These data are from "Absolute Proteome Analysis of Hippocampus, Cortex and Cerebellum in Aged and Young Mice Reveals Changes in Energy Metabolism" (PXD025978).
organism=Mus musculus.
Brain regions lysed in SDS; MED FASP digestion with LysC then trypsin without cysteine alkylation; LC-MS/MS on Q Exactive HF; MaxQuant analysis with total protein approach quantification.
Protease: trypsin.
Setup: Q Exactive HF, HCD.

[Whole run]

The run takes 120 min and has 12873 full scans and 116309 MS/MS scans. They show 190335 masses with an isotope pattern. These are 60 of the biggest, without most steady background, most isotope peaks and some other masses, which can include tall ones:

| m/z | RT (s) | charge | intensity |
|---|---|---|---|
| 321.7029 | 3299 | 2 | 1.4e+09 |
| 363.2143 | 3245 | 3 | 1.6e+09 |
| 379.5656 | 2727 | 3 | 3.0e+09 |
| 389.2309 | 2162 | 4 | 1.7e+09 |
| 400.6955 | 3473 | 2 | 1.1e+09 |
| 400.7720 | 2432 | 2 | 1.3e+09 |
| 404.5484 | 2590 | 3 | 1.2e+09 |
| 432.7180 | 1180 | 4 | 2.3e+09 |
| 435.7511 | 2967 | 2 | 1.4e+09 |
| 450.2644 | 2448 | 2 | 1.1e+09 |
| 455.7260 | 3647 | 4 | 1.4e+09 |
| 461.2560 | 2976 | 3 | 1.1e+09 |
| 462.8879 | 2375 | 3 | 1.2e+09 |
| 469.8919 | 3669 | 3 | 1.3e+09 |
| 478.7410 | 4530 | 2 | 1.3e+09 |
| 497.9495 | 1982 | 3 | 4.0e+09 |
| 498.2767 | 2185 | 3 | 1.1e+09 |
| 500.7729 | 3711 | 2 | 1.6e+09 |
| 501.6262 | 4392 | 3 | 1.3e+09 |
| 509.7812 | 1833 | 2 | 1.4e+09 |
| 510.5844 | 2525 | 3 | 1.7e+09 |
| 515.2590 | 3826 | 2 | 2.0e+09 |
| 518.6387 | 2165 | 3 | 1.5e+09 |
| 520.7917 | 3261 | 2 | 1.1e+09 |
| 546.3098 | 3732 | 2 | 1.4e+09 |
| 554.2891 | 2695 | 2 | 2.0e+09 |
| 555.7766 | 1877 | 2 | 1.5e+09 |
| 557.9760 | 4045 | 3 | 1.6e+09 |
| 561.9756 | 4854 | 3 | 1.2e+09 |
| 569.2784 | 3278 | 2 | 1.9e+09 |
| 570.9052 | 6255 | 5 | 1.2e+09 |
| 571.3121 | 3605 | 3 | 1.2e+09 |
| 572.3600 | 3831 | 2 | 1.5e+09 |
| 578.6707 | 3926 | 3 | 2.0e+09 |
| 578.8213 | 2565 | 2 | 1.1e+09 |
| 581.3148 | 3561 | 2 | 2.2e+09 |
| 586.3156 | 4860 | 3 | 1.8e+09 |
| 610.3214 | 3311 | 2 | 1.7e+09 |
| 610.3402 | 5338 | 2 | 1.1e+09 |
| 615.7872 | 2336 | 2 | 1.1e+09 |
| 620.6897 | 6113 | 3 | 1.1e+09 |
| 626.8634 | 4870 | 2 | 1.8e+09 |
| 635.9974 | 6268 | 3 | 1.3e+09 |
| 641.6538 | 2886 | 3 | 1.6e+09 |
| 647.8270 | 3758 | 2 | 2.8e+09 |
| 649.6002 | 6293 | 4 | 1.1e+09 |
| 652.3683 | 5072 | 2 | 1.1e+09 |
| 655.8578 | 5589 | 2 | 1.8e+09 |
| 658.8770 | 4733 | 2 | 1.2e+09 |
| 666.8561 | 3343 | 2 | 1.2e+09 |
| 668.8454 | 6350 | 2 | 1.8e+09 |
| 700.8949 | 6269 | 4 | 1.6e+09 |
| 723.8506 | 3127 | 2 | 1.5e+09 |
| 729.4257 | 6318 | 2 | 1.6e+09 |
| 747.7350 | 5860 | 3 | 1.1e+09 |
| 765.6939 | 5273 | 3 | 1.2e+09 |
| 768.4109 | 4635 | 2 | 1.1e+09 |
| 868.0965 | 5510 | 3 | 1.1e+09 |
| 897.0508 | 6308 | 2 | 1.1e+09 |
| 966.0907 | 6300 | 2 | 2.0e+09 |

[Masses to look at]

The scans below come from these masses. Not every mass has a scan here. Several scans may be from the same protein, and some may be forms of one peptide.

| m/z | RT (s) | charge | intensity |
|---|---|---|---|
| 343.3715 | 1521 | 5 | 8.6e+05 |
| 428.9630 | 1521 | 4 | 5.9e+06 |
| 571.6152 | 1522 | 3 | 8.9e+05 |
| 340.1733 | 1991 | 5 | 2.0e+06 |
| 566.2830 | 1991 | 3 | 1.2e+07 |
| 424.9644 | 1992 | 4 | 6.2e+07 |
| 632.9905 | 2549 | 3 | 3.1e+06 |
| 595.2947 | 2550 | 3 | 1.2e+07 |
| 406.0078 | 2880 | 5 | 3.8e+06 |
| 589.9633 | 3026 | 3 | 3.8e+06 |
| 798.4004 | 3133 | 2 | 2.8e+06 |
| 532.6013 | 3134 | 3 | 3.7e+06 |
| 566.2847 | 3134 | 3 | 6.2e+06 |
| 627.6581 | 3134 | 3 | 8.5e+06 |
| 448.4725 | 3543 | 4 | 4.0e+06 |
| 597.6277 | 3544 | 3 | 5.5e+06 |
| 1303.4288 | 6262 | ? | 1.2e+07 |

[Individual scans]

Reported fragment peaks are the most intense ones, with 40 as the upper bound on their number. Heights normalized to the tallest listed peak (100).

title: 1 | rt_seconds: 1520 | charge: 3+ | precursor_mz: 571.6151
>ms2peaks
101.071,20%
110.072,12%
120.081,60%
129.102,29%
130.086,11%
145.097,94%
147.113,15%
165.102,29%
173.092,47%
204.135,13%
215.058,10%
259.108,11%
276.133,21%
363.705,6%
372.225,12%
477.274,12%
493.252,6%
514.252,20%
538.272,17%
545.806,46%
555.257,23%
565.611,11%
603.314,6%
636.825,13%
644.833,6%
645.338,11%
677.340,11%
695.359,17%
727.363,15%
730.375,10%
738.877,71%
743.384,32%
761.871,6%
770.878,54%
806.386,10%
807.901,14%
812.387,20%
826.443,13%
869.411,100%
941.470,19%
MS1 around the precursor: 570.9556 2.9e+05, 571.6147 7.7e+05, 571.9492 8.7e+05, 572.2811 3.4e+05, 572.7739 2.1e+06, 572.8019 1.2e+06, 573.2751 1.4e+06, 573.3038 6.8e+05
Peaks accounted for: y6^2+ at 363.71 | y8^2+ at 477.27 | y9^2+ at 545.81 | y10^2+ at 603.31 | y12^2+ at 727.36 | y13^2+ at 770.88 | y13^3+ at 514.25 | y14^2+ at 806.39 | b2 at 173.09 | y12-CH4SO^2+ at 695.36 | y13-CH4SO^2+ at 738.88 | y13-H2O^2+ at 761.87 | a2 at 145.10 | precursor-H2O^3+ at 565.61 | immonium H at 110.07 | immonium F at 120.08
Rank 1: TASTM[Oxidation]DHARHGFLPR - 99%
From: Isoform 4 of Myelin basic protein (Mbp, P04370-4) (or a close relative)

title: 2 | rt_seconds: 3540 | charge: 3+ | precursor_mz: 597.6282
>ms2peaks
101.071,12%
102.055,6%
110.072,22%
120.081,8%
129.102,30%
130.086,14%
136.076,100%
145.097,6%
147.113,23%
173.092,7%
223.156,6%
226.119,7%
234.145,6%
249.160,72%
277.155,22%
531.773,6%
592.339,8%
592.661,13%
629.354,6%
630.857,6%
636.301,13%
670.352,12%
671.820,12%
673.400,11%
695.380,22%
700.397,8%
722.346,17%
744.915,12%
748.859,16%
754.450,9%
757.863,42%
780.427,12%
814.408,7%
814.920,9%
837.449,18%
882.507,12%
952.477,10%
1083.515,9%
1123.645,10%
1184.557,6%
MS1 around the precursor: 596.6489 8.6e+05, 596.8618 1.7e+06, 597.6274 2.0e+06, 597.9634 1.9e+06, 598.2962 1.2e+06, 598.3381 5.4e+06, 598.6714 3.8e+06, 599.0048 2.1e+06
Peaks accounted for: y5 at 629.35 | y6 at 700.40 | y7 at 837.45 | y8 at 952.48 | y9 at 1083.52 | y10 at 1184.56 | y11^2+ at 636.30 | y12^2+ at 671.82 | y13^2+ at 722.35 | y14^2+ at 757.86 | y15^2+ at 814.41 | b2 at 277.16 | y14-H2O^2+ at 748.86 | a2 at 249.16 | int AT-CO at 145.10 | int AT at 173.09 | immonium H at 110.07 | immonium F at 120.08 | immonium Y at 136.08
Rank 1: YLATASTMDHARHGFL - 99%
From: Isoform 4 of Myelin basic protein (Mbp, P04370-4) (or a close relative)

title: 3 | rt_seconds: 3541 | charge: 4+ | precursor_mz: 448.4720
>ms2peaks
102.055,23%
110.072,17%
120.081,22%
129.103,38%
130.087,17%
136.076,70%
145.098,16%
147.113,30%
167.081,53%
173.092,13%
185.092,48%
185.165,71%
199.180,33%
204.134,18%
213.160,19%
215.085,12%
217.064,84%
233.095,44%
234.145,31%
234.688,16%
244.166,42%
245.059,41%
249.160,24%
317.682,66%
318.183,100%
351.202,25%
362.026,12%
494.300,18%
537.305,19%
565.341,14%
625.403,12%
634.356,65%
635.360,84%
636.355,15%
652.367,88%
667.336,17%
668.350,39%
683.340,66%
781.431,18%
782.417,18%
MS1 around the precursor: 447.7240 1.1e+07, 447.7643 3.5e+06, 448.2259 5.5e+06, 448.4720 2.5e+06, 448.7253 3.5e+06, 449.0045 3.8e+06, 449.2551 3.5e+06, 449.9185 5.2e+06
Peaks accounted for: y3-H2O at 318.18 | a2 at 249.16 | immonium H at 110.07 | immonium F at 120.08 | immonium Y at 136.08
Rank 1: YLATASTMDHARHGFL - 30%; else PSVNEQNQVQPPPDNK - 20%
More than one sequence is compatible with the scan.
From: Isoform 4 of Myelin basic protein (Mbp, P04370-4) (or a close relative), if the peptide is right

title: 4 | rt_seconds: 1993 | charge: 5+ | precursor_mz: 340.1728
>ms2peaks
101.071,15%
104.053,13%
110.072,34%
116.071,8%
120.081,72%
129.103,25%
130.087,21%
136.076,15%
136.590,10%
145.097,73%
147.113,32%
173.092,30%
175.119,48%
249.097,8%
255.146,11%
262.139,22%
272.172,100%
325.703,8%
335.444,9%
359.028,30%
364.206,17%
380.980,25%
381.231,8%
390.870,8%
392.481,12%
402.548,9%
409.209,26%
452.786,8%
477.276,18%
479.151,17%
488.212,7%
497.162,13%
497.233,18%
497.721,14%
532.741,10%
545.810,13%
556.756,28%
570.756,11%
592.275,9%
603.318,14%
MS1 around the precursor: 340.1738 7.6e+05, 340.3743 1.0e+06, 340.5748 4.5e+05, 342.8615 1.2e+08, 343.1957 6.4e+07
Compared with scan 1, the neutral mass is about 16.00 Da lighter. Recurring here: that scan's b2, y8^2+, y9^2+ and y10^2+.
Peaks accounted for: y1 at 175.12 | y2 at 272.17 | y2^2+ at 136.59 | y8^2+ at 477.28 | y9^2+ at 545.81 | y9^3+ at 364.21 | y10^2+ at 603.32 | y10^3+ at 402.55 | b2 at 173.09 | y2-NH3 at 255.15 | a2 at 145.10 | immonium M at 104.05 | immonium H at 110.07 | immonium F at 120.08
Rank 1: TASTMDHARHGFLPR - 80%
From: Isoform 4 of Myelin basic protein (Mbp, P04370-4) (or a close relative), if the peptide is right

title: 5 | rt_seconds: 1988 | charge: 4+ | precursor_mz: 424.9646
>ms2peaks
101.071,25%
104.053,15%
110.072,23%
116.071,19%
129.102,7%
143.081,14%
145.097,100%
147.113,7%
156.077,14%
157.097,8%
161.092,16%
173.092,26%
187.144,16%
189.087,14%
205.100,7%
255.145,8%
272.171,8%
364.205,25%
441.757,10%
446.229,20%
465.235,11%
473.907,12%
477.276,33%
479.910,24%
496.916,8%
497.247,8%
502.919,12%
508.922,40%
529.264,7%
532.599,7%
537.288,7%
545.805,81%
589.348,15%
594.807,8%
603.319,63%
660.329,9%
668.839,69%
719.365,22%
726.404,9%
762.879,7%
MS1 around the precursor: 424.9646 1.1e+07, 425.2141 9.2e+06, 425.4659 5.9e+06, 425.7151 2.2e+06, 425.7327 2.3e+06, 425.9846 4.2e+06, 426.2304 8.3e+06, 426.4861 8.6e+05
Against scan 1, this peptide measures about 15.99 Da lighter. The peaks in common include scan 1's b2, y8^2+, y9^2+ and y10^2+. Shifted by that mass, divided by the ion's charge: that scan's y12^2+ to 719.37, y13^2+ to 762.88, y13^3+ to 508.92.
Peaks accounted for: y2 at 272.17 | y5 at 589.35 | y6 at 726.40 | y7^2+ at 441.76 | y8^2+ at 477.28 | y9^2+ at 545.81 | y9^3+ at 364.21 | y10^2+ at 603.32 | y11^2+ at 668.84 | y11^3+ at 446.23 | y12^2+ at 719.37 | y12^3+ at 479.91 | y13^2+ at 762.88 | y13^3+ at 508.92 | y14^3+ at 532.60 | b2 at 173.09 | y2-NH3 at 255.15 | y9-NH3^2+ at 537.29 | y10-NH3^2+ at 594.81 | y11-NH3^2+ at 660.33 | a2 at 145.10 | int ST-CO at 161.09 | int ST at 189.09 | immonium M at 104.05 | immonium H at 110.07
Rank 1: TASTMDHARHGFLPR - 99%
From: Isoform 4 of Myelin basic protein (Mbp, P04370-4) (or a close relative)

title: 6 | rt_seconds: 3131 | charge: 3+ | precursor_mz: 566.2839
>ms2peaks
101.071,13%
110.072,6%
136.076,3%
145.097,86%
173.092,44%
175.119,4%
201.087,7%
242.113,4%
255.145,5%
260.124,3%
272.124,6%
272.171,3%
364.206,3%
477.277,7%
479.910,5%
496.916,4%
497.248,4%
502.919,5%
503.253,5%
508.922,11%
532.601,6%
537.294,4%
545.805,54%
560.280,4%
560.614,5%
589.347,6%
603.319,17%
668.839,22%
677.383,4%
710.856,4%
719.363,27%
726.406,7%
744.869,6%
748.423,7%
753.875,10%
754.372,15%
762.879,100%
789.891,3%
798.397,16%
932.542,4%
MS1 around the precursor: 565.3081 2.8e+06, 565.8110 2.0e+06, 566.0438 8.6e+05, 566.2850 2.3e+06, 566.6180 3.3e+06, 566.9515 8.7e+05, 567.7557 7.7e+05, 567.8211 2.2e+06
Same neutral mass as scan 5, in a different charge state, but 19 min later. The peaks in common include that scan's y9^2+, y10^2+, y11^2+, y12^2+, y12^3+, y13^2+, y13^3+ and y14^3+.
Peaks accounted for: y1 at 175.12 | y2 at 272.17 | y5 at 589.35 | y6 at 726.41 | y8^2+ at 477.28 | y9^2+ at 545.81 | y10^2+ at 603.32 | y11^2+ at 668.84 | y12^2+ at 719.36 | y12^3+ at 479.91 | y13^2+ at 762.88 | y13^3+ at 508.92 | y14^2+ at 798.40 | y14^3+ at 532.60 | b2 at 173.09 | b3 at 260.12 | y2-NH3 at 255.15 | y9-NH3^2+ at 537.29 | y12-NH3^2+ at 710.86 | y13-H2O^2+ at 753.88 | y13-NH3^2+ at 754.37 | y14-NH3^2+ at 789.89 | b3-H2O at 242.11 | a2 at 145.10 | precursor-H2O^3+ at 560.28 | precursor-NH3^3+ at 560.61 | immonium H at 110.07
Rank 1: TASTMDHARHGFLPR - 99%
From: Isoform 4 of Myelin basic protein (Mbp, P04370-4) (or a close relative)

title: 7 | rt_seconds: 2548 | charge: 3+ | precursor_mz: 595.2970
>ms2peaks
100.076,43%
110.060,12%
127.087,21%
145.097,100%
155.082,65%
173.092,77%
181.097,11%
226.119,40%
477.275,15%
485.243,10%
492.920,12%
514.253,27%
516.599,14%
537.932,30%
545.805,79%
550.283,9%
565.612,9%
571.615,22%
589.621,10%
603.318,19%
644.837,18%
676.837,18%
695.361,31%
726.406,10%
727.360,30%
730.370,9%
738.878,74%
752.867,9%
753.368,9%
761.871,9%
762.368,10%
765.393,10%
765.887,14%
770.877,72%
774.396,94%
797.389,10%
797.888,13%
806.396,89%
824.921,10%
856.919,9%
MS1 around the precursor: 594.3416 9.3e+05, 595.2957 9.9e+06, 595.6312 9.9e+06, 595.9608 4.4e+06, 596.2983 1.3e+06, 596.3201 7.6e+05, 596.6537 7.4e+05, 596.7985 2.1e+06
Against scan 1, the neutral mass is about 71.05 Da heavier. The peaks in common include that scan's y8^2+, y9^2+, y10^2+, y12^2+, y13^2+, y13^3+ and y14^2+.
Peaks accounted for: y6 at 726.41 | y8^2+ at 477.28 | y9^2+ at 545.81 | y10^2+ at 603.32 | y11^2+ at 676.84 | y12^2+ at 727.36 | y13^2+ at 770.88 | y13^3+ at 514.25 | y14^2+ at 806.40 | y14^3+ at 537.93 | y15^2+ at 856.92 | y15^3+ at 571.62 | b2 at 173.09 | y11-CH4SO^2+ at 644.84 | y12-CH4SO^2+ at 695.36 | y13-CH4SO^2+ at 738.88 | y13-H2O^2+ at 761.87 | y13-NH3^2+ at 762.37 | y14-CH4SO^2+ at 774.40 | y14-H2O^2+ at 797.39 | y14-NH3^2+ at 797.89 | y15-CH4SO^2+ at 824.92 | b2-H2O at 155.08 | b3-H2O at 226.12 | a2 at 145.10 | precursor-NH3^3+ at 589.62
Rank 1: ATASTM[Oxidation]DHARHGFLPR - 99%
From: Isoform 4 of Myelin basic protein (Mbp, P04370-4) (or a close relative)

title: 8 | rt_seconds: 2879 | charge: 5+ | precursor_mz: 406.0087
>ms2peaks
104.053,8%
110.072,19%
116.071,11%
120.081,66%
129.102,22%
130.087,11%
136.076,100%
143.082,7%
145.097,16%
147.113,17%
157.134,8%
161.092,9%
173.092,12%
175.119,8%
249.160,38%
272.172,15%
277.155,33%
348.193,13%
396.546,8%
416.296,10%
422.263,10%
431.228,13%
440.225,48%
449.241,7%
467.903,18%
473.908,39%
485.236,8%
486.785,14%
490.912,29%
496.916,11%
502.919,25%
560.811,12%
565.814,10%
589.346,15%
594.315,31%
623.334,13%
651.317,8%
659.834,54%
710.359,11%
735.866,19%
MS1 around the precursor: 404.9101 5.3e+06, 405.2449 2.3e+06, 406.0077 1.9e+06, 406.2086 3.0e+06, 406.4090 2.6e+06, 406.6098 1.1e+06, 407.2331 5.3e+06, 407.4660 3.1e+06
Compared with scan 6, the neutral mass is about 329.18 Da heavier. The peaks in common include scan 6's y1, y2 and y5.
Peaks accounted for: y1 at 175.12 | y2 at 272.17 | y5 at 589.35 | y10^2+ at 594.32 | y10^3+ at 396.55 | y11^2+ at 659.83 | y11^3+ at 440.23 | y12^2+ at 710.36 | y12^3+ at 473.91 | y13^3+ at 502.92 | b2 at 277.16 | b3 at 348.19 | b4 at 449.24 | y11-NH3^2+ at 651.32 | b4-H2O at 431.23 | a2 at 249.16 | int AT-CO at 145.10 | int AT at 173.09 | immonium M at 104.05 | immonium H at 110.07 | immonium F at 120.08 | immonium Y at 136.08
Rank 1: YLATASTMD[Dehydrated]HARHGFLPR - 80%
From: Isoform 4 of Myelin basic protein (Mbp, P04370-4) (or a close relative), if the peptide is right

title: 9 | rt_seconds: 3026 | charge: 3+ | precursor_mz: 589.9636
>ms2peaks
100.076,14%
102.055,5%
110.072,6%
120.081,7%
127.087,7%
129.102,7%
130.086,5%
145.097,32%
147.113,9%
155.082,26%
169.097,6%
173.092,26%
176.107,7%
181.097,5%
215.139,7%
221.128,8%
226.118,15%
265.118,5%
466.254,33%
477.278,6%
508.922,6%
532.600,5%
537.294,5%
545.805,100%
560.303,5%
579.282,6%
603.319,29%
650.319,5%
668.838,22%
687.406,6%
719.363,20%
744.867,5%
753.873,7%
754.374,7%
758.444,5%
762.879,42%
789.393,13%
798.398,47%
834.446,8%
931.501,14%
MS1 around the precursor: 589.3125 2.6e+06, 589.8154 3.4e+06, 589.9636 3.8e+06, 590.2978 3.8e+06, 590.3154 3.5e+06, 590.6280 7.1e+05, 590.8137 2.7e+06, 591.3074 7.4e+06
Relative to scan 7, the neutral mass is about 16.00 Da lighter. Shared peaks include scan 7's b2, y8^2+, y9^2+ and y10^2+. Moved by the same mass, divided by the ion's charge: scan 7's y11^2+ to 668.84, y12^2+ to 719.36, y13^2+ to 762.88, y13^3+ to 508.92, y14^2+ to 798.40.
Peaks accounted for: y8^2+ at 477.28 | y9^2+ at 545.81 | y10^2+ at 603.32 | y11^2+ at 668.84 | y12^2+ at 719.36 | y13^2+ at 762.88 | y13^3+ at 508.92 | y14^2+ at 798.40 | y14^3+ at 532.60 | b2 at 173.09 | y9-NH3^2+ at 537.29 | y13-H2O^2+ at 753.87 | y14-H2O^2+ at 789.39 | b2-H2O at 155.08 | b3-H2O at 226.12 | a2 at 145.10 | immonium H at 110.07 | immonium F at 120.08 | y13-H2O^2+ isotope at 754.37
Rank 1: ATASTMDHARHGFLPR - 90%
From: Isoform 4 of Myelin basic protein (Mbp, P04370-4) (or a close relative)

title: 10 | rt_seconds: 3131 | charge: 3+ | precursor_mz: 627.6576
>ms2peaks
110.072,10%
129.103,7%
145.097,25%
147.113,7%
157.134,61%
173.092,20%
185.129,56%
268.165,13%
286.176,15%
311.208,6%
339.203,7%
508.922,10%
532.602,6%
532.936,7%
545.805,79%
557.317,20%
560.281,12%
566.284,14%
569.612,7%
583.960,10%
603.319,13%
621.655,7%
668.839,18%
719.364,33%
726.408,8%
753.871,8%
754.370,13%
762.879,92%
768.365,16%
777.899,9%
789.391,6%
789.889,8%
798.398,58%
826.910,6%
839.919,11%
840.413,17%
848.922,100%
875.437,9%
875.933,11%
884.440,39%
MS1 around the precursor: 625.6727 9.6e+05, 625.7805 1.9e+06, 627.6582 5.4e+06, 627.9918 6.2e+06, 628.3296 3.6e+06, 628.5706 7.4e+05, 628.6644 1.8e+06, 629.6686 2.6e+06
Against scan 9, the neutral mass is about 113.08 Da heavier. Shared peaks include that scan's y9^2+, y10^2+, y11^2+, y12^2+, y13^2+, y14^2+ and y14^3+. Shifted by that mass: scan 9's b2 to 286.18 (b3 here).
Peaks accounted for: y6 at 726.41 | y9^2+ at 545.81 | y10^2+ at 603.32 | y11^2+ at 668.84 | y12^2+ at 719.36 | y13^2+ at 762.88 | y14^2+ at 798.40 | y14^3+ at 532.60 | y15^2+ at 848.92 | y15^3+ at 566.28 | y16^2+ at 884.44 | b2 at 185.13 | b3 at 286.18 | y13-H2O^2+ at 753.87 | y13-NH3^2+ at 754.37 | y14-H2O^2+ at 789.39 | y14-NH3^2+ at 789.89 | y15-H2O^2+ at 839.92 | y15-NH3^2+ at 840.41 | y16-H2O^2+ at 875.44 | y16-NH3^2+ at 875.93 | b3-H2O at 268.17 | b4-H2O at 339.20 | a2 at 157.13 | precursor-H2O^3+ at 621.66 | int AT-CO at 145.10 | int AT at 173.09 | immonium H at 110.07 | y14^3+ isotope at 532.94
Rank 1: LATASTMDHARHGFLPR - 99%
From: Isoform 4 of Myelin basic protein (Mbp, P04370-4) (or a close relative)

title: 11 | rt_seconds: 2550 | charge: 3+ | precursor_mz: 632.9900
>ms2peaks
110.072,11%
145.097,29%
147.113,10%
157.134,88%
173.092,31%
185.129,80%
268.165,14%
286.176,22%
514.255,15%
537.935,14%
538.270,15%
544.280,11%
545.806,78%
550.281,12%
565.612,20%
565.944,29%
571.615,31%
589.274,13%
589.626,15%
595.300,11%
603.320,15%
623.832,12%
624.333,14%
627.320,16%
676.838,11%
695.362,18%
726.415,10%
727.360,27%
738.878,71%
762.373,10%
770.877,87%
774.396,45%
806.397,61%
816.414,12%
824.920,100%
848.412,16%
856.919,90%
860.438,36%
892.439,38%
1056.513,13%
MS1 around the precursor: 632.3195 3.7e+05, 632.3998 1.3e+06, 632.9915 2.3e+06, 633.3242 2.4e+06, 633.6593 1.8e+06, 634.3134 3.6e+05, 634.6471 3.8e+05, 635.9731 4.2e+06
Relative to scan 10, this peptide measures about 16.00 Da heavier. Recurring here: that scan's b2, b3, y9^2+ and y10^2+. Shifted by that mass, divided by the ion's charge: scan 10's y11^2+ to 676.84, y12^2+ to 727.36, y13^2+ to 770.88, y14^2+ to 806.40, y14^3+ to 537.94.
Peaks accounted for: y9^2+ at 545.81 | y10^2+ at 603.32 | y11^2+ at 676.84 | y12^2+ at 727.36 | y13^2+ at 770.88 | y14^2+ at 806.40 | y14^3+ at 537.94 | y15^2+ at 856.92 | y15^3+ at 571.62 | y16^2+ at 892.44 | b2 at 185.13 | b3 at 286.18 | y12-CH4SO^2+ at 695.36 | y13-CH4SO^2+ at 738.88 | y14-CH4SO^2+ at 774.40 | y15-CH4SO^2+ at 824.92 | y15-NH3^2+ at 848.41 | y16-CH4SO^2+ at 860.44 | b3-H2O at 268.17 | a2 at 157.13 | precursor-NH3^3+ at 627.32 | int AT-CO at 145.10 | int AT at 173.09 | immonium H at 110.07 | y14^3+ isotope at 538.27
Rank 1: LATASTM[Oxidation]DHARHGFLPR - 99%
From: Isoform 4 of Myelin basic protein (Mbp, P04370-4) (or a close relative)

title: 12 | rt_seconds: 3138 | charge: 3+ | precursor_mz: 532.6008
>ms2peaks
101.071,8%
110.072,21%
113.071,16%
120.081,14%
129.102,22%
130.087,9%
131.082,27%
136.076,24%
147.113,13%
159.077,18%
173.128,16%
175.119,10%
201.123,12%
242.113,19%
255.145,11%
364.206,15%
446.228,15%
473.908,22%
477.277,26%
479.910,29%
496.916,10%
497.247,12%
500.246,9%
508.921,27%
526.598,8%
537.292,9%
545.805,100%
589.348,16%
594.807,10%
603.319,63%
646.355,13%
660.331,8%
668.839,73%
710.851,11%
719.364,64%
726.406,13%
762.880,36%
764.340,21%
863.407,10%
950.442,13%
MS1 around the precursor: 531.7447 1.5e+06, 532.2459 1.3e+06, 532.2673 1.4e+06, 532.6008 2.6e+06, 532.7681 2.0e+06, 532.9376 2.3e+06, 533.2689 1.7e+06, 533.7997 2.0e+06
Against scan 5, this peptide measures about 101.05 Da lighter. Shared peaks include that scan's y9^2+, y10^2+, y11^2+, y11^3+, y12^2+, y12^3+, y13^2+ and y13^3+.
Peaks accounted for: y1 at 175.12 | y5 at 589.35 | y6 at 726.41 | y8^2+ at 477.28 | y9^2+ at 545.81 | y10^2+ at 603.32 | y11^2+ at 668.84 | y11^3+ at 446.23 | y12^2+ at 719.36 | y12^3+ at 479.91 | y13^2+ at 762.88 | y13^3+ at 508.92 | b2 at 159.08 | y2-NH3 at 255.15 | y9-NH3^2+ at 537.29 | y10-NH3^2+ at 594.81 | y11-NH3^2+ at 660.33 | y12-NH3^2+ at 710.85 | b3-H2O at 242.11 | a2 at 131.08 | precursor-H2O^3+ at 526.60 | immonium H at 110.07 | immonium F at 120.08
Rank 1: ASTMDHARHGFLPR - 99%
From: Isoform 4 of Myelin basic protein (Mbp, P04370-4) (or a close relative)

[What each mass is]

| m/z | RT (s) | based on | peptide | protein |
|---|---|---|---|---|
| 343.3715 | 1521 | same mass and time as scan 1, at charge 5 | TASTM[Oxidation]DHARHGFLPR | Mbp (or a close relative) |
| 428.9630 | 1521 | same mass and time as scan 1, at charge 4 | TASTM[Oxidation]DHARHGFLPR | Mbp (or a close relative) |
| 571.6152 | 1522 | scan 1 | TASTM[Oxidation]DHARHGFLPR | Mbp (or a close relative) |
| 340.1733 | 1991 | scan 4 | TASTMDHARHGFLPR (uncertain) | Mbp (or a close relative), if the peptide is right |
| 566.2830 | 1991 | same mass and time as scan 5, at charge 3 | TASTMDHARHGFLPR | Mbp (or a close relative) |
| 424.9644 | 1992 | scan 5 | TASTMDHARHGFLPR | Mbp (or a close relative) |
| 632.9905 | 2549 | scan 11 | LATASTM[Oxidation]DHARHGFLPR | Mbp (or a close relative) |
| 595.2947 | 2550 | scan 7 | ATASTM[Oxidation]DHARHGFLPR | Mbp (or a close relative) |
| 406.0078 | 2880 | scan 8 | YLATASTMD[Dehydrated]HARHGFLPR (uncertain) | Mbp (or a close relative), if the peptide is right |
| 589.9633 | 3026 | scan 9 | ATASTMDHARHGFLPR | Mbp (or a close relative) |
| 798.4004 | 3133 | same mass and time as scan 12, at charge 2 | ASTMDHARHGFLPR | Mbp (or a close relative) |
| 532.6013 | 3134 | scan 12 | ASTMDHARHGFLPR | Mbp (or a close relative) |
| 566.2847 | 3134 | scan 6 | TASTMDHARHGFLPR | Mbp (or a close relative) |
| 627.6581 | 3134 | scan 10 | LATASTMDHARHGFLPR | Mbp (or a close relative) |
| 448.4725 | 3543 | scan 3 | YLATASTMDHARHGFL (only a guess) | Mbp (or a close relative), if the peptide is right |
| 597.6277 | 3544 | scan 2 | YLATASTMDHARHGFL | Mbp (or a close relative) |
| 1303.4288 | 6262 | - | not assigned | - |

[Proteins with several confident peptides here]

- Scans 1, 2, 5, 6, 7, 9, 10, 11 and 12: 5 peptides of Isoform 4 of Myelin basic protein (Mbp, P04370-4). These scans cover residues 13-30 of its 195 residues. Each could also come from a close relative. Scans 3, 4 and 8 may belong here too.